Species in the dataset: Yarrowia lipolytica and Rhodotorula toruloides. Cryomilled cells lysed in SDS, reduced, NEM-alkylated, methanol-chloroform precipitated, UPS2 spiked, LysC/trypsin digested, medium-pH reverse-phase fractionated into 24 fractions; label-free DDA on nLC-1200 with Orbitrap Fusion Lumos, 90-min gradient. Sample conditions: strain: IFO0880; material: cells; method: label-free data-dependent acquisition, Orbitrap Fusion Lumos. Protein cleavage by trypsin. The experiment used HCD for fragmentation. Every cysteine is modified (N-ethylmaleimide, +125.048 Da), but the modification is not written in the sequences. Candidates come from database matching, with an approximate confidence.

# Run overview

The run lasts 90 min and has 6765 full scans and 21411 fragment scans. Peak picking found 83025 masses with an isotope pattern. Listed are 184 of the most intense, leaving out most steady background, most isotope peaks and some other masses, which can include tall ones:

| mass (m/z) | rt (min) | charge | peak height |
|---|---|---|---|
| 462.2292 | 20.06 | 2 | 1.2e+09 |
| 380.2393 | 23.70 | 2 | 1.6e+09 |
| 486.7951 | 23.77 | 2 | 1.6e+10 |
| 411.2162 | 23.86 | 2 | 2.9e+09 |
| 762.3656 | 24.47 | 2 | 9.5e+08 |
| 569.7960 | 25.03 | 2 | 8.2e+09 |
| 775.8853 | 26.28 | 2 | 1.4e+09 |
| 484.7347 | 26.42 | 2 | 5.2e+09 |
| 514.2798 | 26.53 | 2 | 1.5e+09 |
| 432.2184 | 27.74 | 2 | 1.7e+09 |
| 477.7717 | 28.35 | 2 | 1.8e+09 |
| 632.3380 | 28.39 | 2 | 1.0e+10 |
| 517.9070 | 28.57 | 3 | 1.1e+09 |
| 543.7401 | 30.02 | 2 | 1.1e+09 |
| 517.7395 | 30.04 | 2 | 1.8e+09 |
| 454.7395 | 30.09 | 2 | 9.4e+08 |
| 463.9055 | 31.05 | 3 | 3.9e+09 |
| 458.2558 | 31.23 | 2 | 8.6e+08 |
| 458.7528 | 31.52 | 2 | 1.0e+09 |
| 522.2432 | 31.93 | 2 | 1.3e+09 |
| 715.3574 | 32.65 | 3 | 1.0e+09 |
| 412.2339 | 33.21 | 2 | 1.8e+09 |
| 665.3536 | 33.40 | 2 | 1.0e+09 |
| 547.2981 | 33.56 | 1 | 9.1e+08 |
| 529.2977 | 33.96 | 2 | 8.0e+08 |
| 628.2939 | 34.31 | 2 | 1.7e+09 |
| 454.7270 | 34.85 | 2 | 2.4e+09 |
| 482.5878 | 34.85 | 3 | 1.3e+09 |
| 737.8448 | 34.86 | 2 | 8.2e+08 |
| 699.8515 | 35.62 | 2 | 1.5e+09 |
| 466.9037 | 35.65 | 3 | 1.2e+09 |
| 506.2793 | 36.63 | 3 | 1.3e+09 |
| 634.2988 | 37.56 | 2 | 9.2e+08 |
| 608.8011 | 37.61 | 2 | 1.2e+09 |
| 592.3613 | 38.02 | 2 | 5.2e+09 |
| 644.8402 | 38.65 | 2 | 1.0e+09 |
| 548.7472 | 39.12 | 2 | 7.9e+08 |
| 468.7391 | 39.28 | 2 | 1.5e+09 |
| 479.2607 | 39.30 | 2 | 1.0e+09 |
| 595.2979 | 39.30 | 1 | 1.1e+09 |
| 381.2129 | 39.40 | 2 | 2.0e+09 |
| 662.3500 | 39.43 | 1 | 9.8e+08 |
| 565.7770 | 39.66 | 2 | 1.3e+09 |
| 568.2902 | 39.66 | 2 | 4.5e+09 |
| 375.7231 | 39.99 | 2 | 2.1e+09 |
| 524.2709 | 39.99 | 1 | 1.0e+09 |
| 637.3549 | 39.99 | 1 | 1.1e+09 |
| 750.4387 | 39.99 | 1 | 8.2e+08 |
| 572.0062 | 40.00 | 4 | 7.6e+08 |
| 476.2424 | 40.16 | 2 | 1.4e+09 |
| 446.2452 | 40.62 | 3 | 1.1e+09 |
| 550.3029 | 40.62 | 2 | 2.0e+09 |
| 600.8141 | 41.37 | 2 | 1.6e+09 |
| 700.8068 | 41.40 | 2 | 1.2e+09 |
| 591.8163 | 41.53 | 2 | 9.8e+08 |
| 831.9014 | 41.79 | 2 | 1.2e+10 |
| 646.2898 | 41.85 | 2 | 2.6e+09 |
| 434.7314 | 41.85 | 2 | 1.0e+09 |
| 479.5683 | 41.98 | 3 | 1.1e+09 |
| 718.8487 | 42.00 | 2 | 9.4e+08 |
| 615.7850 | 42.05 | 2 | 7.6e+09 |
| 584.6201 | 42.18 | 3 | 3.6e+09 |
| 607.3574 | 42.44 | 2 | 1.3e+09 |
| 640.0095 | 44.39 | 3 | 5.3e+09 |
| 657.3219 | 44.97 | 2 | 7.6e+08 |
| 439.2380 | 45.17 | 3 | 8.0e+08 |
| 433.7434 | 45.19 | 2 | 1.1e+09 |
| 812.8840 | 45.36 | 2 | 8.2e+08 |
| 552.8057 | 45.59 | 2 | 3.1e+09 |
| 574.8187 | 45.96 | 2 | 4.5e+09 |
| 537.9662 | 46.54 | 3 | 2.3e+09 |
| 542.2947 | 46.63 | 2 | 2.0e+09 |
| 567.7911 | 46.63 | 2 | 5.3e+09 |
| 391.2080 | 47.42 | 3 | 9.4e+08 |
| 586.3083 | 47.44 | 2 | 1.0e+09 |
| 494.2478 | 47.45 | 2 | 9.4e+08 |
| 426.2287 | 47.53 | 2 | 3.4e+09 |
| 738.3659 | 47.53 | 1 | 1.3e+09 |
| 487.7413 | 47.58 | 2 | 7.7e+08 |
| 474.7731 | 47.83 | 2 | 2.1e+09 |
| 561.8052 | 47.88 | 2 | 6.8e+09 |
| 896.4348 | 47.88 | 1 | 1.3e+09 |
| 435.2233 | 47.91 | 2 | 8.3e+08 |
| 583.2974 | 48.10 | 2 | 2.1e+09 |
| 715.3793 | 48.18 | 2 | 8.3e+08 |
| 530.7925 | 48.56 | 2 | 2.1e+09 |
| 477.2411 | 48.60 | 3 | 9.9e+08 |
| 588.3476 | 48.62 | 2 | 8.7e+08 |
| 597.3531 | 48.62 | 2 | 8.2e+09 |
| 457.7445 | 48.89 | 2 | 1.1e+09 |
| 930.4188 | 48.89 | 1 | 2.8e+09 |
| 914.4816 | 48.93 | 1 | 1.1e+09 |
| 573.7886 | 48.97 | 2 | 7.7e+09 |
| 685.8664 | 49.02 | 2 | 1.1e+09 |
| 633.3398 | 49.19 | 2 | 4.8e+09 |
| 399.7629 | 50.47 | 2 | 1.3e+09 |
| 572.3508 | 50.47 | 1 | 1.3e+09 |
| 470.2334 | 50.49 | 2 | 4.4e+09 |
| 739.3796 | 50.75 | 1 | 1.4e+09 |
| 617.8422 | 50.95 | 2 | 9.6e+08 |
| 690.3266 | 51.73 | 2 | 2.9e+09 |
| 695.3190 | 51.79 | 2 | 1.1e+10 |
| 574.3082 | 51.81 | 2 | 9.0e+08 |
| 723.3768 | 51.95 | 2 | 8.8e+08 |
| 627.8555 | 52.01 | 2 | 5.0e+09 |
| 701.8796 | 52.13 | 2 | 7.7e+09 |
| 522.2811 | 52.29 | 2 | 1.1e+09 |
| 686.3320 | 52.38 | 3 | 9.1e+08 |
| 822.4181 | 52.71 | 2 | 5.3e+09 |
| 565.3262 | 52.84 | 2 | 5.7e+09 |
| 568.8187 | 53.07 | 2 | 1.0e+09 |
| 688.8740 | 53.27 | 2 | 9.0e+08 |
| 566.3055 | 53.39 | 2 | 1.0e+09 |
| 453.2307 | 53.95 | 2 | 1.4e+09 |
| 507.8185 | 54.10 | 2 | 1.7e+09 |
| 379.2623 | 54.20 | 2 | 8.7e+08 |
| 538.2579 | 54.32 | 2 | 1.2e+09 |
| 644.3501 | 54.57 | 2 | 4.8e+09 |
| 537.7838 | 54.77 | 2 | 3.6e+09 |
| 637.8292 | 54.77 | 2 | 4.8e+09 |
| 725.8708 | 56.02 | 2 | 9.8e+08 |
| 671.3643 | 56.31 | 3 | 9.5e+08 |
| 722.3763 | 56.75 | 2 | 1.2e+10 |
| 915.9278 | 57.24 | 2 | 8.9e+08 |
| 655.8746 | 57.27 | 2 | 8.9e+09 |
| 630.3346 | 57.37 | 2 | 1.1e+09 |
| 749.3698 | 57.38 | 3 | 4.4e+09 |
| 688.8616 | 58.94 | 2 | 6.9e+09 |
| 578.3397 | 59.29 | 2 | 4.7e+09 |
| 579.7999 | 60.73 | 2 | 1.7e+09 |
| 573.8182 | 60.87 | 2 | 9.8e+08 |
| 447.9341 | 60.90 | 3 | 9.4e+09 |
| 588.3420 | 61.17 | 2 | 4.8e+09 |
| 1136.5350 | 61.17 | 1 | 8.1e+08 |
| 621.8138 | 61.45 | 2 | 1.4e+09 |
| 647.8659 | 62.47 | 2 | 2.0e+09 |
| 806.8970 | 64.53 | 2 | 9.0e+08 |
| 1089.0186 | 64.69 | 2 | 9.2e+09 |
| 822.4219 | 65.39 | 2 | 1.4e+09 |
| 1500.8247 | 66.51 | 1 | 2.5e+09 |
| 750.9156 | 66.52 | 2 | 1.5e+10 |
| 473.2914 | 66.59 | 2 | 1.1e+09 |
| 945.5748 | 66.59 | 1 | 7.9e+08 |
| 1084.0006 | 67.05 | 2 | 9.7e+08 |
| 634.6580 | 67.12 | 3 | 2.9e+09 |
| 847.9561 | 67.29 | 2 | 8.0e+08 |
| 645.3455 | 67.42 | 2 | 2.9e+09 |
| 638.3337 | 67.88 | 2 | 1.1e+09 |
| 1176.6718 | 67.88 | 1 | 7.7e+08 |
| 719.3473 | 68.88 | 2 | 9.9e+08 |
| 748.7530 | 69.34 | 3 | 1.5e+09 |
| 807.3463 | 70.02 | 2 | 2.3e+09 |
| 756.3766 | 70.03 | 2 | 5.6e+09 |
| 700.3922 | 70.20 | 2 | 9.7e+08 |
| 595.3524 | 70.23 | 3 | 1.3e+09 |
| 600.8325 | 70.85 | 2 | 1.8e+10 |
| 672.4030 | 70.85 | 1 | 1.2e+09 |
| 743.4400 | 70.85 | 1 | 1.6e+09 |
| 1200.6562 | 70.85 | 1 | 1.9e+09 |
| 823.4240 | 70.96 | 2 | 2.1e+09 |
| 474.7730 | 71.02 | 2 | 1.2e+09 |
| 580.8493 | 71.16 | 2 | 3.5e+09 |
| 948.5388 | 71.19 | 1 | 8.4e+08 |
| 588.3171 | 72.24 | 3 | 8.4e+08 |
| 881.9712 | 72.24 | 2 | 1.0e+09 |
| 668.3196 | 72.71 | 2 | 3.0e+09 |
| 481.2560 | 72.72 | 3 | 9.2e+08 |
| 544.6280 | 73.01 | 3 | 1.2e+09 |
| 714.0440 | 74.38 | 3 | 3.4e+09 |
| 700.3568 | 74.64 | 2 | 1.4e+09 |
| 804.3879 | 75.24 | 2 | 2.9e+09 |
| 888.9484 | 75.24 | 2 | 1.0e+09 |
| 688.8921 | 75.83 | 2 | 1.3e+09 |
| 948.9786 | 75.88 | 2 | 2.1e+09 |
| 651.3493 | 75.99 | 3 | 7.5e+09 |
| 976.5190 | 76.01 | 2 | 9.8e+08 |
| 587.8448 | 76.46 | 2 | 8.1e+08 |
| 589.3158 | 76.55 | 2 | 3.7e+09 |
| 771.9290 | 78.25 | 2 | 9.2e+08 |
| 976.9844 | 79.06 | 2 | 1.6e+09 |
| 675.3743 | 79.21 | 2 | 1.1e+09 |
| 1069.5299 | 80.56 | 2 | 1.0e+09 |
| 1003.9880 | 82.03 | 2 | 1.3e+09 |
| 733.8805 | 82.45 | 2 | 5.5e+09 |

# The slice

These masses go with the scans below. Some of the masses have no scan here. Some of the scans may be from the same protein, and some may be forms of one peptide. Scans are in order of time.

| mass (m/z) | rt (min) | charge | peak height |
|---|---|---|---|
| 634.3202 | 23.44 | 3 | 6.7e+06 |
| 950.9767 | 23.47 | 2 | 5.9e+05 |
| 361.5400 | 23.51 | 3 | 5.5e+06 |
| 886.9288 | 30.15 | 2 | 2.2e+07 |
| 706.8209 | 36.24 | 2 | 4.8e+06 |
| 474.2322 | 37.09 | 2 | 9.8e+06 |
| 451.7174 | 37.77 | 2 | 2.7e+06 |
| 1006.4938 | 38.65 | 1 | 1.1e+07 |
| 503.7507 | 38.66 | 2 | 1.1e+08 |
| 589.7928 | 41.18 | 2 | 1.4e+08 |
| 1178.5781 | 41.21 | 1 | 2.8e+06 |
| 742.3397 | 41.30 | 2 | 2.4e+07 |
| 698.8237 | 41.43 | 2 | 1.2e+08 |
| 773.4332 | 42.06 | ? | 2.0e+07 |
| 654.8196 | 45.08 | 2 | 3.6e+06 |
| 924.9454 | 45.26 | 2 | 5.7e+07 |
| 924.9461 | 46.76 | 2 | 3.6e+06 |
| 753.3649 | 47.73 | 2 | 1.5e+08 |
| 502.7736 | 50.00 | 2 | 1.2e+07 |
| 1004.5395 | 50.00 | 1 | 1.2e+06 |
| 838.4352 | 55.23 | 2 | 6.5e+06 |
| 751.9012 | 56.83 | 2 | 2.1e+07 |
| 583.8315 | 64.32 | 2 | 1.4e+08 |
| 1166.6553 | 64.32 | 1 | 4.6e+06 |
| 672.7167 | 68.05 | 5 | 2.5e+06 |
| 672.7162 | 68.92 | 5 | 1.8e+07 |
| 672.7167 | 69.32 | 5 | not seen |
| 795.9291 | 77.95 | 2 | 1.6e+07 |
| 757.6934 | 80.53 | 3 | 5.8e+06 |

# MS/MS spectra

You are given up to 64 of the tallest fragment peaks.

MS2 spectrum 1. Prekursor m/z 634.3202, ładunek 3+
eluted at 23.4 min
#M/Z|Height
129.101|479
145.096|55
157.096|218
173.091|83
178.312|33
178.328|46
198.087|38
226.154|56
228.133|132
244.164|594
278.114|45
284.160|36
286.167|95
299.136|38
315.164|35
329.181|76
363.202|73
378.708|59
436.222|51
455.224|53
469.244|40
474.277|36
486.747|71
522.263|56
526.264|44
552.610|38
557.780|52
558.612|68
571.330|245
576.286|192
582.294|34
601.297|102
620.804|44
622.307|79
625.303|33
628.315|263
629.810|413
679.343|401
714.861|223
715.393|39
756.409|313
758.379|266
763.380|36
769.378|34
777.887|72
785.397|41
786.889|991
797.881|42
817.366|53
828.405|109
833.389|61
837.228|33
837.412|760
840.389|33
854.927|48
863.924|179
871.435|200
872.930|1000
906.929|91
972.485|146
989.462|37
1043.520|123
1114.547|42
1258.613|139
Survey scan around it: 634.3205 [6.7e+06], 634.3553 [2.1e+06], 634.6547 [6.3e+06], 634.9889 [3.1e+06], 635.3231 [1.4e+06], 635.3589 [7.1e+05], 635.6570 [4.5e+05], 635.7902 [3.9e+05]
Best match: GVATGSAVGSAATDGGAPGGGRK
Confidence in the match: 99%
From: BY PROTMAP: gi|472588383|gb|EMS25855.1| zinc finger, C2H2-type domain containing protein [Rhodosporidium toruloides NP11] gi|647396175|emb|CDR38198.1| RHTO0S03e05622g1_1 [Rhodosporidium toruloides] (FGENESH: predicted gene_1.638, A0A0K3C855)
Identified fragments:
a2	129.101
internal AT-28	145.096
b2	157.096
internal AT	173.091
b3	228.133
y6(2+)	286.167
internal GSAV	315.164
b4	329.181
y9(2+)	378.708
y10(2+)	436.222
b6-18	455.224
y5	474.277
y11(2+)	486.747
y12(2+)	522.263
b7-18	526.264
y13(2+)	557.780
y20(3+)	558.612
y6	571.330
y14(2+)	601.297
y15-18(2+)	620.804
prec-18(3+)	628.315
y15(2+)	629.810
y16(2+)	679.343
y17(2+)	714.861
y9	756.409
y18(2+)	758.379
b10-18	769.378
y19-18(2+)	777.887
y19(2+)	786.889
y20-18(2+)	828.405
y20(2+)	837.412
y21-18(2+)	863.924
y10	871.435
y21(2+)	872.930
y11	972.485
y12	1043.520
y13	1114.547
y15	1258.613

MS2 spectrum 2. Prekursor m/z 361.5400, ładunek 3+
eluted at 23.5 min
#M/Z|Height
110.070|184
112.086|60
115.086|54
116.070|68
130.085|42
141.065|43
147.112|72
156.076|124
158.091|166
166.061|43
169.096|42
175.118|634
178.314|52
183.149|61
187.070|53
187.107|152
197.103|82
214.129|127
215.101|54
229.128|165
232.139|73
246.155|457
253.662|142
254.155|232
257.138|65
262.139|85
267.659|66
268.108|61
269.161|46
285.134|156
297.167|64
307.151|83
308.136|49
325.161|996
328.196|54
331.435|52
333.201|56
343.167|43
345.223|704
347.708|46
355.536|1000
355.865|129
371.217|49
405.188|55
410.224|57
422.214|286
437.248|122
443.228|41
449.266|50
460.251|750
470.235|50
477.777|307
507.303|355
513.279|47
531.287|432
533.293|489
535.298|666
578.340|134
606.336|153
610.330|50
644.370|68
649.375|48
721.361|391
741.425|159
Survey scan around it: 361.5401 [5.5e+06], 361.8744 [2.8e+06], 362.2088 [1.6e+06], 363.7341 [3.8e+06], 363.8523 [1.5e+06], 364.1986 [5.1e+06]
Best match: QGRPLADVAR
Confidence in the match: 99%
From: MFS polyamine transporter (Rt10032_c11g4461, A0A511KLS5)
Identified fragments:
immonium R-17	112.086
a2	158.091
y1	175.118
internal AD	187.070
internal DV-28	187.107
internal GR	214.129
internal DV	215.101
y2-17	229.128
y2	246.155
b5-18(2+)	267.659
b3-17	325.161
y3-17	328.196
y3	345.223
prec-18(3+)	355.536
prec-17(3+)	355.865
y7(2+)	371.217
b8-18(2+)	410.224
b4-17	422.214
y4-17	443.228
y8(2+)	449.266
y4	460.251
y9(2+)	477.777
y5-18	513.279
y5	531.287
b5-17	535.298
b6-17	606.336
y6	644.370
b7-17	721.361
y7	741.425

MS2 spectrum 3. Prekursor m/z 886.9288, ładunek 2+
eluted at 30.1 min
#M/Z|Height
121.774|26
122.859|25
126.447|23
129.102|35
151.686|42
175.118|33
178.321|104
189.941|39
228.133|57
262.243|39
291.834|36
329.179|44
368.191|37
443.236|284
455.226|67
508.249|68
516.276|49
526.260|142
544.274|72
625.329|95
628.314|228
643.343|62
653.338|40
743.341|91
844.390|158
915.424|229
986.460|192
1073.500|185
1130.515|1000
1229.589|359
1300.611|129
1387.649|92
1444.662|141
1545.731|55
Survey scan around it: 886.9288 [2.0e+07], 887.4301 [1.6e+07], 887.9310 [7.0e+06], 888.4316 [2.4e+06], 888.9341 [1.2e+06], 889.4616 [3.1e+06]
Compared with scan 1, the neutral mass is about 128.10 Da lighter. Shared peaks include that scan's b3 and b4. Shifted by that mass: scan 1's y6 to 443.236 (y5 here), y9 to 628.314 (y8 here), y10 to 743.341 (y9 here), y11 to 844.390 (y10 here), y12 to 915.424 (y11 here).
Best match: GVATGSAVGSAATDGGAPGGGR
Confidence in the match: 99%
From: BY PROTMAP: gi|472588383|gb|EMS25855.1| zinc finger, C2H2-type domain containing protein [Rhodosporidium toruloides NP11] gi|647396175|emb|CDR38198.1| RHTO0S03e05622g1_1 [Rhodosporidium toruloides] (FGENESH: predicted gene_1.638, A0A0K3C855)
Identified fragments:
a2	129.102
y1	175.118
b3	228.133
b4	329.179
b5-18	368.191
y5	443.236
b6-18	455.226
a7	516.276
b7-18	526.260
b7	544.274
b8-18	625.329
y8	628.314
b8	643.343
y9	743.341
y10	844.390
y11	915.424
y12	986.460
y13	1073.500
y14	1130.515
y15	1229.589
y16	1300.611
y17	1387.649
y18	1444.662
y19	1545.731

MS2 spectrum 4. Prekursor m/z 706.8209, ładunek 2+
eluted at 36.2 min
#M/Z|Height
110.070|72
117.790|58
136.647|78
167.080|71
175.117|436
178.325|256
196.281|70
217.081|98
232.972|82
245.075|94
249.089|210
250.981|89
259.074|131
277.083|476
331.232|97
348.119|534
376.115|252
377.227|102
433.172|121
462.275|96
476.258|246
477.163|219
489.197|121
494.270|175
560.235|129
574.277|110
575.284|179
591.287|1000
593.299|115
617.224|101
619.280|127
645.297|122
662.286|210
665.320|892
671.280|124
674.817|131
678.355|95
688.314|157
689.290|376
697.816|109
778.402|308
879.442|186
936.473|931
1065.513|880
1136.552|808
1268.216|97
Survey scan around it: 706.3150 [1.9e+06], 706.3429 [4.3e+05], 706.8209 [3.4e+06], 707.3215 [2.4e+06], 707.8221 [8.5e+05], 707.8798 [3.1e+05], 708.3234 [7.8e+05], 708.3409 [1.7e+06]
Best match: M[Oxidation]EAEGTLPTYER
Confidence in the match: 99%
From: NADH dehydrogenase [ubiquinone] 1 beta subcomplex subunit 11, mitochondrial (RHTO0S_04e09780g, A0A061AWL8)
Identified fragments:
y1	175.117
a2	249.089
b2-18	259.074
b2	277.083
b3	348.119
b4	477.163
b6-18	617.224
y5	665.320
prec-64(2+)	674.817
prec-18(2+)	697.816
y6	778.402
y7	879.442
y8	936.473
y9	1065.513
y10	1136.552

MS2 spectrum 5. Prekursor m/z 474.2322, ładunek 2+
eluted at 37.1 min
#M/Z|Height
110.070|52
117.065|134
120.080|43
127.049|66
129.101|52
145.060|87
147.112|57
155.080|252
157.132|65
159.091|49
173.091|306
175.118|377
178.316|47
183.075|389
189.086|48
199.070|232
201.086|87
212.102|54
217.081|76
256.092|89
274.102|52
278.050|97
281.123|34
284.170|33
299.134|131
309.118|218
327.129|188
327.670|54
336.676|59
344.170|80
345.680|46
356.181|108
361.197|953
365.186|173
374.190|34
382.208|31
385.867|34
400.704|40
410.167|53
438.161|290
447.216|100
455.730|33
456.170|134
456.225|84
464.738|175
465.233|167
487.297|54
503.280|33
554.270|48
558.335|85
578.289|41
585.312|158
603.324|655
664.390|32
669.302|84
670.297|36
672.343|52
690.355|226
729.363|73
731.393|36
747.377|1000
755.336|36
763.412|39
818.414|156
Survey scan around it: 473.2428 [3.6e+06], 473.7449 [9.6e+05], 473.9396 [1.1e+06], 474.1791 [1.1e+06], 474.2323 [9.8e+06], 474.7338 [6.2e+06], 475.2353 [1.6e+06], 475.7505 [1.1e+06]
Best match: EAGSEIWR
Confidence in the match: 90%
From: Golgi apparatus membrane protein TVP38 (FGENESH: predicted gene_3.446, A0A0K3C8S1)
Identified fragments:
internal GS-28	117.065
internal GS-18	127.049
internal GS	145.060
immonium W	159.091
a2	173.091
y1	175.118
b2-18	183.075
internal SE-28	189.086
internal SE-18	199.070
b2	201.086
internal SE	217.081
internal GSE-18	256.092
internal GSE	274.102
b4-18	327.129
y5-18(2+)	336.676
y2-17	344.170
y5(2+)	345.680
y2	361.197
y6-18(2+)	365.186
y6(2+)	374.190
y7-18(2+)	400.704
b5-18	456.170
y4-18	585.312
y4	603.324
y5-18	672.343
y5	690.355
y6-18	729.363
y6	747.377
b7-18	755.336
y7	818.414

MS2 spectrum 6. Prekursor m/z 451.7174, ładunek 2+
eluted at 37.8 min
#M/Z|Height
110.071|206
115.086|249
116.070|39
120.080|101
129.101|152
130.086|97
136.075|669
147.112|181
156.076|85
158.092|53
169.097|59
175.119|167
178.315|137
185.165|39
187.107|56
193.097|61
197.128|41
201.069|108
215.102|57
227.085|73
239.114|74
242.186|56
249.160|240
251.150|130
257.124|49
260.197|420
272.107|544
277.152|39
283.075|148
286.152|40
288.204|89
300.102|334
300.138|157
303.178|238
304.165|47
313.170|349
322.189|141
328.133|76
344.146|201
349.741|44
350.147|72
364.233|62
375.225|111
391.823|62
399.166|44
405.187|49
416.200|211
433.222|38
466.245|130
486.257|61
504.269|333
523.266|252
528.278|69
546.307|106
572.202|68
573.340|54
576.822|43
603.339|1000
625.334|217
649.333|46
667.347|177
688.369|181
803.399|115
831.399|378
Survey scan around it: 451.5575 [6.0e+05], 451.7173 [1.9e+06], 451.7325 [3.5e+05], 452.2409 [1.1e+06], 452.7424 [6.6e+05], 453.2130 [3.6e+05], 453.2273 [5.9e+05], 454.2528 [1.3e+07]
Best match: ACVEDLK
Confidence in the match: 95%
From: Spb1 C-terminal domain-domain containing protein (AAT19DRAFT_14186, A0A2T0AAY0)
Identified fragments:
y1-18	129.101
y1-17	130.086
y1	147.112
y2-18	242.186
y2	260.197
a2	272.107
b2	300.102
internal VED	344.146
y3	375.225
b3	399.166
y6(2+)	416.200
y4-18	486.257
y4	504.269
internal CVED	572.202
y5	603.339
y6	831.399

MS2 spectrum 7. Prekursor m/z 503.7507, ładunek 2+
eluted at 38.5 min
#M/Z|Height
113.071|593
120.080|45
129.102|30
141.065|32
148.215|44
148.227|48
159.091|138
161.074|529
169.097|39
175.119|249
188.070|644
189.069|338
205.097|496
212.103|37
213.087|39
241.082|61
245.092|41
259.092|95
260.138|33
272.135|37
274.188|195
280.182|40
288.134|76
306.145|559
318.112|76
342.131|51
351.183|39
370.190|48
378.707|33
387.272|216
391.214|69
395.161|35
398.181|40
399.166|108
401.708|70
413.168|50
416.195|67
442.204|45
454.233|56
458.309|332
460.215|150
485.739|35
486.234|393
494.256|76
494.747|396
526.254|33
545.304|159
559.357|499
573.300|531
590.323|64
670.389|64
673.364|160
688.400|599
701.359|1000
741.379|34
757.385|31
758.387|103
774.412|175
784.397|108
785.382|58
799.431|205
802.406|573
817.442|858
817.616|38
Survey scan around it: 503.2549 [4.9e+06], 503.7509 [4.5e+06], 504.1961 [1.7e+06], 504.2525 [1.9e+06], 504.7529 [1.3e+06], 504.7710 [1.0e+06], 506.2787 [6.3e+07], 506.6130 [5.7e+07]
Best match: RDTSIQTW
Confidence in the match: 98%
From: NADH dehydrogenase [ubiquinone] 1 beta subcomplex subunit 11, mitochondrial (RHTO0S_04e09780g, A0A061AWL8)
Identified fragments:
immonium W	159.091
y1	205.097
b2	272.135
y2-18	288.134
y2	306.145
b6(2+)	351.183
b7(2+)	401.708
y3-18	416.195
b4-18	442.204
b4	460.215
prec-18(2+)	494.747
a5	545.304
b5	573.300
a6	673.364
b6	701.359
a7	774.412
b7-18	784.397
b7-17	785.382
b7	802.406

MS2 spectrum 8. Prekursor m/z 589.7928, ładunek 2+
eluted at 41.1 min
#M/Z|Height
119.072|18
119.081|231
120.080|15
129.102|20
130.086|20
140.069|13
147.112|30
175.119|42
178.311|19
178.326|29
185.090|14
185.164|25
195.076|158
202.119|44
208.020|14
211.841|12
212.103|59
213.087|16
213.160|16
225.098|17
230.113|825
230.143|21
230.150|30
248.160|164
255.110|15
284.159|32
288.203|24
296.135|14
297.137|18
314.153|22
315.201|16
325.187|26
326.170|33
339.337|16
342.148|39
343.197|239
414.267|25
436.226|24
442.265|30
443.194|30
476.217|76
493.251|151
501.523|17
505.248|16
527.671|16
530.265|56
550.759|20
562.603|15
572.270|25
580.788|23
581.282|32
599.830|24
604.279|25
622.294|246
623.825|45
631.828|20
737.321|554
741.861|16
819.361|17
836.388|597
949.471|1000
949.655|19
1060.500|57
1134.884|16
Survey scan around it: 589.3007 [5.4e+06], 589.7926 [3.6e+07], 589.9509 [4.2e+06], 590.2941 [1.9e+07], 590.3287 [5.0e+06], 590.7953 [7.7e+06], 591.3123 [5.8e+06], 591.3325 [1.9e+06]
Best match: TQLVDEGFNR
Confidence in the match: 99%
From: Spb1 C-terminal domain-domain containing protein (AAT19DRAFT_14186, A0A2T0AAY0)
Identified fragments:
immonium F	120.080
y1	175.119
internal LV-28	185.164
a2	202.119
b2-18	212.103
b2-17	213.087
internal LV	213.160
b2	230.113
a3	315.201
b3-18	325.187
b3-17	326.170
b3	343.197
a4	414.267
y3	436.226
b4	442.265
y4	493.251
y9-18(2+)	530.265
prec-18(2+)	580.788
prec-17(2+)	581.282
y5-18	604.279
y5	622.294
y6	737.321
y7-17	819.361
y7	836.388
y8	949.471
y9-17	1060.500

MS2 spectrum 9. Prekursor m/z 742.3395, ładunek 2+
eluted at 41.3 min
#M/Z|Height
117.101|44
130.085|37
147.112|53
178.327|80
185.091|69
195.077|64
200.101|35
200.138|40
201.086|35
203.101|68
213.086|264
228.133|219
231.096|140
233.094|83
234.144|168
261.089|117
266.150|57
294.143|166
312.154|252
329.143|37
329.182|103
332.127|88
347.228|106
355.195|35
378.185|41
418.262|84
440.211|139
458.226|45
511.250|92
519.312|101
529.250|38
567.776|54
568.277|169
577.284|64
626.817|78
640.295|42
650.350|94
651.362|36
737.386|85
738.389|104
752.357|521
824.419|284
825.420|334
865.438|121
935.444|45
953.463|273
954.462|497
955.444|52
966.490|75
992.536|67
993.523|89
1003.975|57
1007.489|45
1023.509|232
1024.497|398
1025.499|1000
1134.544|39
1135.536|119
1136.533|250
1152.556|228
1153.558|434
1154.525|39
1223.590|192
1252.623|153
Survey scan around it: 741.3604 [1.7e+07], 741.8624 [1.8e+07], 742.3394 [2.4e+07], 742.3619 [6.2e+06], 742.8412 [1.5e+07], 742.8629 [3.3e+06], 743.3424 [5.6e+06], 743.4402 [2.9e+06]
Best match: MEAEGTLPTYERS
Confidence in the match: 99%
From: NADH dehydrogenase [ubiquinone] 1 beta subcomplex subunit 11, mitochondrial (RHTO0S_04e09780g, A0A061AWL8)
Identified fragments:
a2	233.094
b2	261.089
b3	332.127
y10-18(2+)	567.776
y6	752.357
y7	865.438
y8	966.490
y9	1023.509
y10-18	1134.544
y10-17	1135.536
y10	1152.556
y11	1223.590
Apparently also in the isolation window: ETVQAESSMTALSK (2+, m/z 741.36): y1 147.112, b2 231.096, y2 234.144, y3 347.228, b4 458.226, y5 519.312, y6 650.350, y7 737.386, y8 824.419, y9 953.463, y10 1024.497

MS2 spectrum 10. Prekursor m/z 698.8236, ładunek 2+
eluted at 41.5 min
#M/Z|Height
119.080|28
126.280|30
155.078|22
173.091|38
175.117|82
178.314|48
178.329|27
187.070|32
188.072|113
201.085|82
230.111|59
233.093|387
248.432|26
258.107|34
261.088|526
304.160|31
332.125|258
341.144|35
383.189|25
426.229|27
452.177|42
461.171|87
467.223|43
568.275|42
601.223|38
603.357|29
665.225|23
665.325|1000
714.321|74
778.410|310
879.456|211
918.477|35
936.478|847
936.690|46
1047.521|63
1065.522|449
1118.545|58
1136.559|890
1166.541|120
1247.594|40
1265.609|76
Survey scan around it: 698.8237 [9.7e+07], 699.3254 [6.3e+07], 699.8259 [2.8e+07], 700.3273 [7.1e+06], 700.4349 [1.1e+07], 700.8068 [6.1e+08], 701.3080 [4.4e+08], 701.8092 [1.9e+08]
Compared with scan 4, the neutral mass is about 15.99 Da lighter. Recurring here: scan 4's y1, y5, y6, y7, y8, y9 and y10. Moved by the same mass: that scan's b2 to 261.088, b3 to 332.125, b4 to 461.171.
Best match: MEAEGTLPTYER
Confidence in the match: 99%
From: NADH dehydrogenase [ubiquinone] 1 beta subcomplex subunit 11, mitochondrial (RHTO0S_04e09780g, A0A061AWL8)
Identified fragments:
internal EA-28	173.091
y1	175.117
internal EG	187.070
internal EA	201.085
a2	233.093
internal AEG	258.107
b2	261.088
y2	304.160
b3	332.125
b4	461.171
y3	467.223
y4	568.275
b6-18	601.223
y5	665.325
b7-18	714.321
y6	778.410
y7	879.456
y8-18	918.477
y8	936.478
y9-18	1047.521
y9	1065.522
y10-18	1118.545
y10	1136.559
y11-18	1247.594
y11	1265.609

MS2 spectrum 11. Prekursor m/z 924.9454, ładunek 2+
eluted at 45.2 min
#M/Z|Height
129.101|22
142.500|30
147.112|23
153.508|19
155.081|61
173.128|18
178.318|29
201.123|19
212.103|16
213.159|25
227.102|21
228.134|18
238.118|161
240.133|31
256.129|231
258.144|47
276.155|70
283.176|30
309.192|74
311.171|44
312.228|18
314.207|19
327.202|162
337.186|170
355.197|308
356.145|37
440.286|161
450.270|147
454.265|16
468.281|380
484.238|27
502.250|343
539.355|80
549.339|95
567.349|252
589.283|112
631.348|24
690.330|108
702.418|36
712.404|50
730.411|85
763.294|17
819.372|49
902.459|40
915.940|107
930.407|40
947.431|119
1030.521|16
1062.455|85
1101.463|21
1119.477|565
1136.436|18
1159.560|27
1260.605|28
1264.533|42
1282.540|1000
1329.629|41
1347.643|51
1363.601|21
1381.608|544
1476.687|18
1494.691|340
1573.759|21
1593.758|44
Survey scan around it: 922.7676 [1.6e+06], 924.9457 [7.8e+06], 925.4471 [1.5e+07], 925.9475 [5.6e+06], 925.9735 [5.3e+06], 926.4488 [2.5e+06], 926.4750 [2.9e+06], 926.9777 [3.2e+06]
Best match: PGTVLVYGDQETSPEEK
Confidence in the match: 99%
From: BY PROTMAP: gi|472588383|gb|EMS25855.1| zinc finger, C2H2-type domain containing protein [Rhodosporidium toruloides NP11] gi|647396175|emb|CDR38198.1| RHTO0S03e05622g1_1 [Rhodosporidium toruloides] (FGENESH: predicted gene_1.638, A0A0K3C855)
Identified fragments:
y1-18	129.101
y1	147.112
b2	155.081
internal TV-28	173.128
internal TV	201.123
internal VL	213.159
internal PE	227.102
a3	228.134
b3-18	238.118
b3	256.129
y2-18	258.144
y2	276.155
internal VLV	312.228
internal TVL	314.207
a4	327.202
b4-18	337.186
b4	355.197
internal PEE	356.145
a5	440.286
b5-18	450.270
b5	468.281
y4-18	484.238
y4	502.250
a6	539.355
b6-18	549.339
b6	567.349
y5	589.283
y6	690.330
a7	702.418
b7-18	712.404
b7	730.411
y7	819.372
b9	902.459
prec-18(2+)	915.940
y8-17	930.407
y8	947.431
b10	1030.521
y9	1062.455
y10-18	1101.463
y10	1119.477
b11	1159.560
b12	1260.605
y11-18	1264.533
y11	1282.540
b13-18	1329.629
b13	1347.643
y12-18	1363.601
y12	1381.608
y13-18	1476.687
y13	1494.691
y14	1593.758

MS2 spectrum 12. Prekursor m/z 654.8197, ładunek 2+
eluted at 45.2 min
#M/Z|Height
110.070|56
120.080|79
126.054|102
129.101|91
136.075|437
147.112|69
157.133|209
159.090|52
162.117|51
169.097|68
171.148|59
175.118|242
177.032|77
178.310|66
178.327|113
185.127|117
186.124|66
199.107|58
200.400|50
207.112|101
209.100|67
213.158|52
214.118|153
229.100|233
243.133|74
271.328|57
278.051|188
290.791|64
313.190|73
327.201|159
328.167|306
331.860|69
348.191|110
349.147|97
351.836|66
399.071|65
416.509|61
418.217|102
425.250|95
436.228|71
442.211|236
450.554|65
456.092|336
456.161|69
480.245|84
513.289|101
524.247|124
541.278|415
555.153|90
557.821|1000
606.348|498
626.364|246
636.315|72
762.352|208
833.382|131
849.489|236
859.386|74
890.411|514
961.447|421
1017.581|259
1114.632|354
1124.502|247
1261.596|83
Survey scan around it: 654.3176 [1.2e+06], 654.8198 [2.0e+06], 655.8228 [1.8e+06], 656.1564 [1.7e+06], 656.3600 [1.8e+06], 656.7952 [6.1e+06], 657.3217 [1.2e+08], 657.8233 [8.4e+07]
Best match: ALYAGAGWQTDR
Confidence in the match: 99%
From: FGENESH: predicted gene_4.131 protein (FGENESH: predicted gene_4.131, A0A0K3C9Q9)
Identified fragments:
immonium Y	136.075
a2	157.133
immonium W	159.090
y1	175.118
b2	185.127
b3	348.191
y6	762.352
y7	833.382
y8	890.411
y9	961.447
y10	1124.502

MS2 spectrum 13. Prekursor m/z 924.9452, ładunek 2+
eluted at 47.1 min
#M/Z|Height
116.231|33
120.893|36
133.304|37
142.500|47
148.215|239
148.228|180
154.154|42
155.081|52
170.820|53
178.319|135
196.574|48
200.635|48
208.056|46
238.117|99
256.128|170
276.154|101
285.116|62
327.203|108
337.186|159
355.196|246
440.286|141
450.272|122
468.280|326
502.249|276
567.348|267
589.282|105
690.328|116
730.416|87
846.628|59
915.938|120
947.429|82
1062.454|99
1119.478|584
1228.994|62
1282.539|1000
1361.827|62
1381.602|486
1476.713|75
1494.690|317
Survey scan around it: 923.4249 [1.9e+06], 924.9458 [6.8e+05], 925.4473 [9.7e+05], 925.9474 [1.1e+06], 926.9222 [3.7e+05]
The same precursor as scan 11, but 2 min later. The peaks in common include that scan's y5, y6, y8, y9, y10, y11, y12 and y13.
Best match: PGTVLVYGDQETSPEEK
Confidence in the match: 99%
From: BY PROTMAP: gi|472588383|gb|EMS25855.1| zinc finger, C2H2-type domain containing protein [Rhodosporidium toruloides NP11] gi|647396175|emb|CDR38198.1| RHTO0S03e05622g1_1 [Rhodosporidium toruloides] (FGENESH: predicted gene_1.638, A0A0K3C855)
Identified fragments:
b2	155.081
b3-18	238.117
b3	256.128
y2	276.154
a4	327.203
b4-18	337.186
b4	355.196
a5	440.286
b5-18	450.272
b5	468.280
y4	502.249
b6	567.348
y5	589.282
y6	690.328
b7	730.416
prec-18(2+)	915.938
y8	947.429
y9	1062.454
y10	1119.478
y11	1282.539
y12	1381.602
y13	1494.690

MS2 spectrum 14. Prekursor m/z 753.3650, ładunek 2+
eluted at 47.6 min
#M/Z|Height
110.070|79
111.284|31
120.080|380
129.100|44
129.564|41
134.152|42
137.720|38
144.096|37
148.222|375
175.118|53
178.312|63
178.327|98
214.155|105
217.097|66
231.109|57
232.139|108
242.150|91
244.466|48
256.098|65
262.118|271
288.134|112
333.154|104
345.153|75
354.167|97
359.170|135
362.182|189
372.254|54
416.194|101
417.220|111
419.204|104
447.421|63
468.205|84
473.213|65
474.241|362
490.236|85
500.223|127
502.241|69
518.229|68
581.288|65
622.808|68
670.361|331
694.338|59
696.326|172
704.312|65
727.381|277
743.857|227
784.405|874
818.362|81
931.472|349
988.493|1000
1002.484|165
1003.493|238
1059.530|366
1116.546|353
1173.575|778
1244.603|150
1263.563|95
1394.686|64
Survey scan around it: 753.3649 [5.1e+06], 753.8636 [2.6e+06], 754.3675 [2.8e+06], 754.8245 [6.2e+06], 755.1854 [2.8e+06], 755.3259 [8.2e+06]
Best match: GGFAGGAGFGGPVGGQGR
Confidence in the match: 99%
From: RRM domain-containing protein (AAT19DRAFT_12053, A0A2T0AF58)
Identified fragments:
immonium F	120.080
y1	175.118
y2	232.139
b3	262.118
b4	333.154
internal FGGP	359.170
y4	417.220
y5	474.241
a7	490.236
b7-18	500.223
b7	518.229
y15(2+)	622.808
y7	670.361
b9-18	704.312
y8	727.381
y9	784.405
b11-18	818.362
y10	931.472
y11	988.493
y12	1059.530
y13	1116.546
y14	1173.575
y15	1244.603

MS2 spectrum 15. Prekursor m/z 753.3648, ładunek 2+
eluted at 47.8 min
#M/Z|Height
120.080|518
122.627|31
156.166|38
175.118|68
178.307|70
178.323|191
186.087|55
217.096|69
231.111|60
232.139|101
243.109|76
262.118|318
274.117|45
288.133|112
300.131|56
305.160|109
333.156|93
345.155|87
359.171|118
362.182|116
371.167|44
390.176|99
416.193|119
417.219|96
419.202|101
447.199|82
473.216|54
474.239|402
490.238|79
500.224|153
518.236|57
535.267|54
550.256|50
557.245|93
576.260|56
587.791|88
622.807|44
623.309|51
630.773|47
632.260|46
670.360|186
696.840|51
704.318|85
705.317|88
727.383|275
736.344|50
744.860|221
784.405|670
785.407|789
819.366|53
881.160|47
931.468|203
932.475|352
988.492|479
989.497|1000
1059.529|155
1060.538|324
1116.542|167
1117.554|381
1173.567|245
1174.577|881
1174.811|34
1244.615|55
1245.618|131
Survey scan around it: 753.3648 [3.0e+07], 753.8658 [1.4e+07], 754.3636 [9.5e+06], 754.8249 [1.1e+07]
The same precursor as scan 14 and at about the same time. Recurring here: scan 14's y9, y10, y11, y12, y13, y14, y15 and y15(2+).
Best match: GGFAGGAGFGGPVGGQGR
Confidence in the match: 99%
From: RRM domain-containing protein (AAT19DRAFT_12053, A0A2T0AF58)
Identified fragments:
immonium F	120.080
y1	175.118
internal GQ	186.087
y2	232.139
internal GGQ	243.109
b3	262.118
internal GGQG	300.131
a4	305.160
b4	333.156
internal FGGP	359.171
a5	362.182
b5	390.176
y4	417.219
a6	419.202
b6	447.199
y5	474.239
a7	490.238
b7-18	500.224
b7	518.236
b8-18	557.245
y15(2+)	622.807
y15(2+) M+1	623.309
y7	670.360
b9-18	704.318
y8	727.383
prec-17(2+)	744.860
y9	784.405
y10	931.468
y11	988.492
y12	1059.529
y13	1116.542
y14	1173.567
y15	1244.615

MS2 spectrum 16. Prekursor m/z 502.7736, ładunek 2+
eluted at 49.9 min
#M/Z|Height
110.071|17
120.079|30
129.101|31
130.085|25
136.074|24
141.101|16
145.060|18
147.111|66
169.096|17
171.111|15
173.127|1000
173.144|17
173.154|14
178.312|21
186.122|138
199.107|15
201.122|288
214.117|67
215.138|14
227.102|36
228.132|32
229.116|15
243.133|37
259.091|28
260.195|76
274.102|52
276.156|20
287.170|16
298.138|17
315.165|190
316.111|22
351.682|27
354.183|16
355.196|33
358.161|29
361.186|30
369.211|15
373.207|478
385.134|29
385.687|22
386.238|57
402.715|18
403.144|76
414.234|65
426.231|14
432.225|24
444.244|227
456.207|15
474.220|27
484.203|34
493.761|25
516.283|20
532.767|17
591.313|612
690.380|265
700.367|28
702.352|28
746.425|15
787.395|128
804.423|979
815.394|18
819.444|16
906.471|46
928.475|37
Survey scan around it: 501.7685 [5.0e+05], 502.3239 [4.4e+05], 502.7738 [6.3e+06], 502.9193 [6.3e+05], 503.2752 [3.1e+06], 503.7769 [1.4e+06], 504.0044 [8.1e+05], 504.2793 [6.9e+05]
Best match: SLNVFAPEK
Confidence in the match: 99%
From: Spb1 C-terminal domain-domain containing protein (AAT19DRAFT_14186, A0A2T0AAY0)
Identified fragments:
immonium F	120.079
y1-18	129.101
y1-17	130.085
internal AP-28	141.101
y1	147.111
internal AP	169.096
a2	173.127
internal NV-28	186.122
internal PE-28	199.107
b2	201.122
internal NV	214.117
internal PE	227.102
internal LN	228.132
y2	276.156
a3	287.170
b3-17	298.138
b3	315.165
y3-18	355.196
internal NVF	361.186
y3	373.207
a4	386.238
y7(2+)	402.715
b4	414.234
y4-18	426.231
internal NVFA	432.225
y4	444.244
y5	591.313
y6	690.380
y7-17	787.395
y7	804.423

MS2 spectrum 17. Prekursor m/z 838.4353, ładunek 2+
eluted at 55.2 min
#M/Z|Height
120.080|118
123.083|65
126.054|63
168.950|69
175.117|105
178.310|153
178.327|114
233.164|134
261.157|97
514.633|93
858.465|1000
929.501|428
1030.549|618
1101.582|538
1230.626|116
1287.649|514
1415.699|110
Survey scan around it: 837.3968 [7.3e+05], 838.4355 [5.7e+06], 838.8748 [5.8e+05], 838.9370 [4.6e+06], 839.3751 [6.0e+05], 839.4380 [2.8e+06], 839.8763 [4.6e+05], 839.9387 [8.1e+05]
Best match: FLQGEATAPTDVSAIR
Confidence in the match: 99%
From: BY PROTMAP: gi|647402911|emb|CDR49097.1| RHTO0S23e00562g1_1 [Rhodosporidium toruloides] (FGENESH: predicted gene_1.73, A0A0K3C6D8)
Identified fragments:
immonium F	120.080
y1	175.117
a2	233.164
b2	261.157
y8	858.465
y9	929.501
y10	1030.549
y11	1101.582
y12	1230.626
y13	1287.649
y14	1415.699

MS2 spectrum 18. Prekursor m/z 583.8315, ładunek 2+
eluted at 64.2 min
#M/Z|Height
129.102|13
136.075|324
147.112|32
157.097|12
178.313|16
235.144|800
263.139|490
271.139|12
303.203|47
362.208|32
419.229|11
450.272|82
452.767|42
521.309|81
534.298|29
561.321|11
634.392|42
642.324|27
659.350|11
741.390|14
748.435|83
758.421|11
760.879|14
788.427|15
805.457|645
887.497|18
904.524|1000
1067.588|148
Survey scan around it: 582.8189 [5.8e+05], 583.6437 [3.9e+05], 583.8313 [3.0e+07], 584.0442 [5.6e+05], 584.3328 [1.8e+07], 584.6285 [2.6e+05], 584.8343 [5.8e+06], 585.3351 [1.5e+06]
Best match: VYVGNLAFGVK
Confidence in the match: 99%
From: RRM domain-containing protein (AAT19DRAFT_12053, A0A2T0AF58)
Identified fragments:
y1-18	129.102
immonium Y	136.075
y1	147.112
internal VG	157.097
a2	235.144
b2	263.139
internal VGN	271.139
y3	303.203
b3	362.208
b4	419.229
y4	450.272
y9(2+)	452.767
y5	521.309
y10(2+)	534.298
y6	634.392
y7	748.435
y8-17	788.427
y8	805.457
y9-17	887.497
y9	904.524
y10	1067.588

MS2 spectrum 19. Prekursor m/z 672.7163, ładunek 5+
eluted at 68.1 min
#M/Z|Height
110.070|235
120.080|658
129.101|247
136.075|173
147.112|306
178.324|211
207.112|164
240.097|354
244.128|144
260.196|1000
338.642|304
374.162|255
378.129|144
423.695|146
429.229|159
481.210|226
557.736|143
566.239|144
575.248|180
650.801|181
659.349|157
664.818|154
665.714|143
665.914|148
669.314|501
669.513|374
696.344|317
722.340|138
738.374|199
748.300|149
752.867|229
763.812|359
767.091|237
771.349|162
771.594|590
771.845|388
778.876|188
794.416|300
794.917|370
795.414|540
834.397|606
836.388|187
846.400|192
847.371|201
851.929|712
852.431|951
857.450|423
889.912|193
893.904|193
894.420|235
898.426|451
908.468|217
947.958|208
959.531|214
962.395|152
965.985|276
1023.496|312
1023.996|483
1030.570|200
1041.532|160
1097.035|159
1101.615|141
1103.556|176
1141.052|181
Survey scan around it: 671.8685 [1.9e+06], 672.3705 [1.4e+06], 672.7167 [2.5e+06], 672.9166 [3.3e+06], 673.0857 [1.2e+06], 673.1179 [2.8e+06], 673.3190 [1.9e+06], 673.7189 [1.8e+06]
Best match: QQQN[Deamidated]GHAVDTSFDDLDLNRYPSPTHFDIK
Confidence in the match: 35%
From: histidinol-phosphate transaminase (FGENESH: predicted gene_3.420, A0A0K3CB42), if the peptide is right
Identified fragments:
immonium H	110.070
immonium F	120.080
y1-18	129.101
immonium Y	136.075
y1	147.112
b2-17	240.097
y2	260.196
b6-18(2+)	338.642
b7-18(2+)	374.162
internal FDD	378.129
b8-18(2+)	423.695
y7(2+)	429.229
b9-18(2+)	481.210
b11-18(2+)	575.248
y5	659.349
prec-17(5+)	669.314
prec-17(5+) M+1	669.513
b7-17	748.300
b14-18(2+)	763.812
y13(2+)	794.416
y13(2+) M+1	794.917
y13(2+) M+2	795.414
b8-17	847.371
y14(2+)	851.929
y14(2+) M+1	852.431
y7	857.450
y15(2+)	908.468
b9-17	962.395
y16(2+)	965.985
y17(2+)	1023.496
y17(2+) M+1	1023.996
y9	1041.532
y18(2+)	1097.035

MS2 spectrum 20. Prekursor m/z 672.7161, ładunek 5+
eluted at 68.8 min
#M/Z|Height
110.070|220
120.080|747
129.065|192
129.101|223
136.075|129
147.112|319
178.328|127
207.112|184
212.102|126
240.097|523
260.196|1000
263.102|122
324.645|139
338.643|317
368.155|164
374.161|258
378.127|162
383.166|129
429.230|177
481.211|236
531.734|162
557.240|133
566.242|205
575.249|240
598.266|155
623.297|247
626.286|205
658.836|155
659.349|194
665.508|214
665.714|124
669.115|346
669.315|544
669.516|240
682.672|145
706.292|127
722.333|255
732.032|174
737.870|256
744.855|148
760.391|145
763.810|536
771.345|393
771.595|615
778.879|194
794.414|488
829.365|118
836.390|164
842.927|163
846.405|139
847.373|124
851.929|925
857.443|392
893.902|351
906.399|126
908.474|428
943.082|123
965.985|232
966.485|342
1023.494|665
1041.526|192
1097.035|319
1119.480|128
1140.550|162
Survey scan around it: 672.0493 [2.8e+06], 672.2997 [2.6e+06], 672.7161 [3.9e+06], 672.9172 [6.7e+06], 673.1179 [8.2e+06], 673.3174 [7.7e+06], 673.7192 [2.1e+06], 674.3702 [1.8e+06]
Best match: QQQN[Deamidated]GHAVDTSFDDLDLNRYPSPTHFDIK
Confidence in the match: 75%
Next best: Q[Deamidated]QQNGHAVDTSFDDLDLNRYPSPTHFDIK - 15%; QQQ[Deamidated]NGHAVDTSFDDLDLNRYPSPTHFDIK - 5%
The site of the modification is ambiguous.
From: histidinol-phosphate transaminase (FGENESH: predicted gene_3.420, A0A0K3CB42)
Identified fragments under the best match:
immonium H	110.070
immonium F	120.080
y1-18	129.101
immonium Y	136.075
y1	147.112
b2-17	240.097
y2	260.196
internal FD	263.102
b6-18(2+)	338.643
b3-17	368.155
b7-18(2+)	374.161
internal FDD	378.127
b7(2+)	383.166
y7(2+)	429.230
b9-18(2+)	481.211
b10-18(2+)	531.734
b5	557.240
b11-18(2+)	575.249
y5	659.349
prec-18(5+)	669.115
prec-17(5+)	669.315
prec-17(5+) M+1	669.516
y17(3+)	682.672
b13-18(2+)	706.292
y12(2+)	737.870
y6	760.391
b14-18(2+)	763.810
y13(2+)	794.414
b15(2+)	829.365
y14-18(2+)	842.927
b8-17	847.373
y14(2+)	851.929
y7	857.443
y15(2+)	908.474
y16(2+)	965.985
y16(2+) M+1	966.485
y17(2+)	1023.494
y9	1041.526
y18(2+)	1097.035
y19(2+)	1140.550

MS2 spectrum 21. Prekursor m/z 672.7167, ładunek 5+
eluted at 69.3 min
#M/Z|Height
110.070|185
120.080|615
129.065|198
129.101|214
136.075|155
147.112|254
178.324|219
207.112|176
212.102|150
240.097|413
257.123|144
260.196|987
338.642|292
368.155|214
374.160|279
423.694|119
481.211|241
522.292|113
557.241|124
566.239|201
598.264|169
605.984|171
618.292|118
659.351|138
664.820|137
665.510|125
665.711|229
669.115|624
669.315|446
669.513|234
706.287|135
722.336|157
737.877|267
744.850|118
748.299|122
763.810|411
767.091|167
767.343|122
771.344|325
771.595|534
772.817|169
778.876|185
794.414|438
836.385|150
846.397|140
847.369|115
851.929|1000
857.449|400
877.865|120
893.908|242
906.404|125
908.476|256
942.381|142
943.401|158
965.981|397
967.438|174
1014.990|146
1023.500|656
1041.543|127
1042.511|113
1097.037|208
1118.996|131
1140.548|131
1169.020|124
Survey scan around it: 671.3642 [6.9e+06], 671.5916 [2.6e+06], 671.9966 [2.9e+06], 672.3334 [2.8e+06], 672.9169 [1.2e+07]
Best match: QQQN[Deamidated]GHAVDTSFDDLDLNRYPSPTHFDIK
Confidence in the match: 90%
Next best: QQQ[Deamidated]NGHAVDTSFDDLDLNRYPSPTHFDIK - 5%
The site of the modification is ambiguous.
From: histidinol-phosphate transaminase (FGENESH: predicted gene_3.420, A0A0K3CB42)
Identified fragments under the best match:
immonium H	110.070
immonium F	120.080
y1-18	129.101
immonium Y	136.075
y1	147.112
b2-17	240.097
b2	257.123
y2	260.196
b6-18(2+)	338.642
b3-17	368.155
b7-18(2+)	374.160
b8-18(2+)	423.694
b9-18(2+)	481.211
y4	522.292
b5	557.241
internal PTHFD	598.264
y15(3+)	605.984
y5	659.351
prec-18(5+)	669.115
prec-17(5+)	669.315
prec-17(5+) M+1	669.513
b13-18(2+)	706.287
y12(2+)	737.877
b7-17	748.299
b14-18(2+)	763.810
b14(2+)	772.817
y13(2+)	794.414
b8-18	846.397
b8-17	847.369
y14(2+)	851.929
y7	857.449
b16-18(2+)	877.865
y15(2+)	908.476
b17(2+)	943.401
y16(2+)	965.981
y17-17(2+)	1014.990
y17(2+)	1023.500
y9	1041.543
y18(2+)	1097.037
y19(2+)	1140.548

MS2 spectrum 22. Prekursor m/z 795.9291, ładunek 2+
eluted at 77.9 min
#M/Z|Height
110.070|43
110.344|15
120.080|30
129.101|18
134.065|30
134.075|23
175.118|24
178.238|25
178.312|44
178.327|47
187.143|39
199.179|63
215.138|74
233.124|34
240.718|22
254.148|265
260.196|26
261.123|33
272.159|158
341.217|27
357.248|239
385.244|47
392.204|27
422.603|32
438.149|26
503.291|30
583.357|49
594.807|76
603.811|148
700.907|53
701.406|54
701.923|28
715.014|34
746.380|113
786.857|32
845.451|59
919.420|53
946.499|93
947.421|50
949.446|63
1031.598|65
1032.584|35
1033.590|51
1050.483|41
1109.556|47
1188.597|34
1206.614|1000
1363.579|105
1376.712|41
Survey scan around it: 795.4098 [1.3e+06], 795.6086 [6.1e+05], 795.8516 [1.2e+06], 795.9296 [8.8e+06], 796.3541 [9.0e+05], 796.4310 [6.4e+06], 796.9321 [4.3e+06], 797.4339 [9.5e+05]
Best match: ITGLPYTVGWQDLK
Confidence in the match: 99%
From: RRM domain-containing protein (AAT19DRAFT_12053, A0A2T0AF58)
Identified fragments:
y1-18	129.101
a2	187.143
b2	215.138
b3-18	254.148
y2	260.196
internal PY	261.123
b3	272.159
a4	357.248
b4	385.244
y10-18(2+)	594.807
y10(2+)	603.811
y6	746.380
y7	845.451
y8	946.499
y9	1109.556
y10-18	1188.597
y10	1206.614
y12	1376.712

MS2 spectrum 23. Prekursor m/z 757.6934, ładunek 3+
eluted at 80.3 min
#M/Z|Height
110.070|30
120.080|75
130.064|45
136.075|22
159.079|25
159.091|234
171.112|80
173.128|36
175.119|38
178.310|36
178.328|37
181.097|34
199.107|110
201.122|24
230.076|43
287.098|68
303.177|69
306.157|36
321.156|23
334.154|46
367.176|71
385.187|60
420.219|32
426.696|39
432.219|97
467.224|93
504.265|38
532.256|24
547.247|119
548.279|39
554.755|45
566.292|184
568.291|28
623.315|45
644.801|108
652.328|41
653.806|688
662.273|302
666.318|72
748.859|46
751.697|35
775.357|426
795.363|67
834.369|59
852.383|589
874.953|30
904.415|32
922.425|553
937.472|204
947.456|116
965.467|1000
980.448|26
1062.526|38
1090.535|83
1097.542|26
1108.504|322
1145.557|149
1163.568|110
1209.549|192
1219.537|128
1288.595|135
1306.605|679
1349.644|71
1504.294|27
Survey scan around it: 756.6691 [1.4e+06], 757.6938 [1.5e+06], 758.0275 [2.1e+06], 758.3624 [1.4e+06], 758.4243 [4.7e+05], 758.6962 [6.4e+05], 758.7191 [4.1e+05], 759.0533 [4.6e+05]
Best match: HTDIVGGDGLPTWFIDDEQR
Confidence in the match: 99%
From: Spb1 C-terminal domain-domain containing protein (AAT19DRAFT_14186, A0A2T0AAY0)
Identified fragments:
immonium H	110.070
immonium F	120.080
immonium W	159.091
internal GL	171.112
y1	175.119
internal PT-18	181.097
internal PT	199.107
internal GGD	230.076
internal GGDG	287.098
y2	303.177
internal WF-28	306.157
internal WF	334.154
internal PTW-18	367.176
internal PTW	385.187
b9(2+)	426.696
y3	432.219
b4	467.224
internal PTWF	532.256
y4	547.247
b5-18	548.279
y8(2+)	554.755
b5	566.292
b6	623.315
y10-18(2+)	644.801
y10(2+)	653.806
y5	662.273
b13-18(2+)	666.318
b14(2+)	748.859
prec-18(3+)	751.697
y6	775.357
b8	795.363
b9-18	834.369
b9	852.383
y7-18	904.415
y7	922.425
a10	937.472
b10-18	947.456
b10	965.467
b11	1062.526
y8	1108.504
b12-18	1145.557
b12	1163.568
y9	1209.549
y10-18	1288.595
y10	1306.605
b13	1349.644

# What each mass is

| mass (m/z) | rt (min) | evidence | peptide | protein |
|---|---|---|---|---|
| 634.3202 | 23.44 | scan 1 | GVATGSAVGSAATDGGAPGGGRK | BY PROTMAP: gi|472588383|gb|EMS25855.1| zinc finger, C2H2-type domain containing protein [Rhodosporidium toruloides NP11] gi|647396175|emb|CDR38198.1| RHTO0S03e05622g1_1 [Rhodosporidium toruloides] (A0A0K3C855) |
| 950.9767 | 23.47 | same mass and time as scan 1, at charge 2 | GVATGSAVGSAATDGGAPGGGRK | BY PROTMAP: gi|472588383|gb|EMS25855.1| zinc finger, C2H2-type domain containing protein [Rhodosporidium toruloides NP11] gi|647396175|emb|CDR38198.1| RHTO0S03e05622g1_1 [Rhodosporidium toruloides] (A0A0K3C855) |
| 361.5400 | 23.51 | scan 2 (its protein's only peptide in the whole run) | QGRPLADVAR | MFS polyamine transporter (A0A511KLS5) (rests on one peptide) |
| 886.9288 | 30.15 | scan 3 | GVATGSAVGSAATDGGAPGGGR | BY PROTMAP: gi|472588383|gb|EMS25855.1| zinc finger, C2H2-type domain containing protein [Rhodosporidium toruloides NP11] gi|647396175|emb|CDR38198.1| RHTO0S03e05622g1_1 [Rhodosporidium toruloides] (A0A0K3C855) |
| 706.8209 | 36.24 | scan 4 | M[Oxidation]EAEGTLPTYER | NADH dehydrogenase [ubiquinone] 1 beta subcomplex subunit 11, mitochondrial (A0A061AWL8) |
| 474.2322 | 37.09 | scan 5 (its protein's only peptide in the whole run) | EAGSEIWR | Golgi apparatus membrane protein TVP38 (A0A0K3C8S1) (rests on one peptide) |
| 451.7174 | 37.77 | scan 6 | ACVEDLK | Spb1 C-terminal domain-domain containing protein (A0A2T0AAY0) |
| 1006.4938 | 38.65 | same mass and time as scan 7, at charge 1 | RDTSIQTW | NADH dehydrogenase [ubiquinone] 1 beta subcomplex subunit 11, mitochondrial (A0A061AWL8) |
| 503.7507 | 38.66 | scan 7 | RDTSIQTW | NADH dehydrogenase [ubiquinone] 1 beta subcomplex subunit 11, mitochondrial (A0A061AWL8) |
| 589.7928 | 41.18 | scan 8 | TQLVDEGFNR | Spb1 C-terminal domain-domain containing protein (A0A2T0AAY0) |
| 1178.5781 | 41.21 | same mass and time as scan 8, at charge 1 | TQLVDEGFNR | Spb1 C-terminal domain-domain containing protein (A0A2T0AAY0) |
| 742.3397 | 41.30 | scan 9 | MEAEGTLPTYERS | NADH dehydrogenase [ubiquinone] 1 beta subcomplex subunit 11, mitochondrial (A0A061AWL8) |
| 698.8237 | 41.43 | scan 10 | MEAEGTLPTYER | NADH dehydrogenase [ubiquinone] 1 beta subcomplex subunit 11, mitochondrial (A0A061AWL8) |
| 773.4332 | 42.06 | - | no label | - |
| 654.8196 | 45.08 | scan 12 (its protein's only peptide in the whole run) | ALYAGAGWQTDR | FGENESH: predicted gene_4.131 protein (A0A0K3C9Q9) (rests on one peptide) |
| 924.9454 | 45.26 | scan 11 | PGTVLVYGDQETSPEEK | BY PROTMAP: gi|472588383|gb|EMS25855.1| zinc finger, C2H2-type domain containing protein [Rhodosporidium toruloides NP11] gi|647396175|emb|CDR38198.1| RHTO0S03e05622g1_1 [Rhodosporidium toruloides] (A0A0K3C855) |
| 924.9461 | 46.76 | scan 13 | PGTVLVYGDQETSPEEK | BY PROTMAP: gi|472588383|gb|EMS25855.1| zinc finger, C2H2-type domain containing protein [Rhodosporidium toruloides NP11] gi|647396175|emb|CDR38198.1| RHTO0S03e05622g1_1 [Rhodosporidium toruloides] (A0A0K3C855) |
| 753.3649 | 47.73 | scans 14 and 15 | GGFAGGAGFGGPVGGQGR | RRM domain-containing protein (A0A2T0AF58) |
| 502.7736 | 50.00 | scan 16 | SLNVFAPEK | Spb1 C-terminal domain-domain containing protein (A0A2T0AAY0) |
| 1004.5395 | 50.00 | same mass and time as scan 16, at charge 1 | SLNVFAPEK | Spb1 C-terminal domain-domain containing protein (A0A2T0AAY0) |
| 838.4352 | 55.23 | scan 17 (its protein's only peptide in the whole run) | FLQGEATAPTDVSAIR | BY PROTMAP: gi|647402911|emb|CDR49097.1| RHTO0S23e00562g1_1 [Rhodosporidium toruloides] (A0A0K3C6D8) (rests on one peptide) |
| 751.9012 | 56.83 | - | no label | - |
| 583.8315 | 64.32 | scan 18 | VYVGNLAFGVK | RRM domain-containing protein (A0A2T0AF58) |
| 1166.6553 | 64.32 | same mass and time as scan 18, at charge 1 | VYVGNLAFGVK | RRM domain-containing protein (A0A2T0AF58) |
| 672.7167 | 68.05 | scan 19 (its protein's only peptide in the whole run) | QQQN[Deamidated]GHAVDTSFDDLDLNRYPSPTHFDIK (only a guess) | histidinol-phosphate transaminase (A0A0K3CB42), if the peptide is right (rests on one peptide) |
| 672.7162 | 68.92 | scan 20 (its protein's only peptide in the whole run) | QQQN[Deamidated]GHAVDTSFDDLDLNRYPSPTHFDIK (site uncertain) | histidinol-phosphate transaminase (A0A0K3CB42) (rests on one peptide) |
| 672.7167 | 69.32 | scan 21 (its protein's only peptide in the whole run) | QQQN[Deamidated]GHAVDTSFDDLDLNRYPSPTHFDIK (site uncertain) | histidinol-phosphate transaminase (A0A0K3CB42) (rests on one peptide) |
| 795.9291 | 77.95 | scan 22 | ITGLPYTVGWQDLK | RRM domain-containing protein (A0A2T0AF58) |
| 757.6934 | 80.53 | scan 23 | HTDIVGGDGLPTWFIDDEQR | Spb1 C-terminal domain-domain containing protein (A0A2T0AAY0) |

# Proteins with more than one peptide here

- Scans 1, 3, 11 and 13: 3 peptides of BY PROTMAP: gi|472588383|gb|EMS25855.1| zinc finger, C2H2-type domain containing protein [Rhodosporidium toruloides NP11] gi|647396175|emb|CDR38198.1| RHTO0S03e05622g1_1 [Rhodosporidium toruloides] (FGENESH: predicted gene_1.638, A0A0K3C855). These scans cover residues 296-312 and 396-418 of its 428 residues.
- Scans 4, 7, 9 and 10: 3 peptides of NADH dehydrogenase [ubiquinone] 1 beta subcomplex subunit 11, mitochondrial (RHTO0S_04e09780g, A0A061AWL8). These scans cover residues 83-90 and 99-111 of its 111 residues.
- Scans 6, 8, 16 and 23: 4 peptides of Spb1 C-terminal domain-domain containing protein (AAT19DRAFT_14186, A0A2T0AAY0). These scans cover residues 280-288, 350-356 and 780-809 of its 955 residues.
- Scans 14, 15, 18 and 22: 3 peptides of RRM domain-containing protein (AAT19DRAFT_12053, A0A2T0AF58). These scans cover residues 125-135, 237-254 and 258-271 of its 520 residues.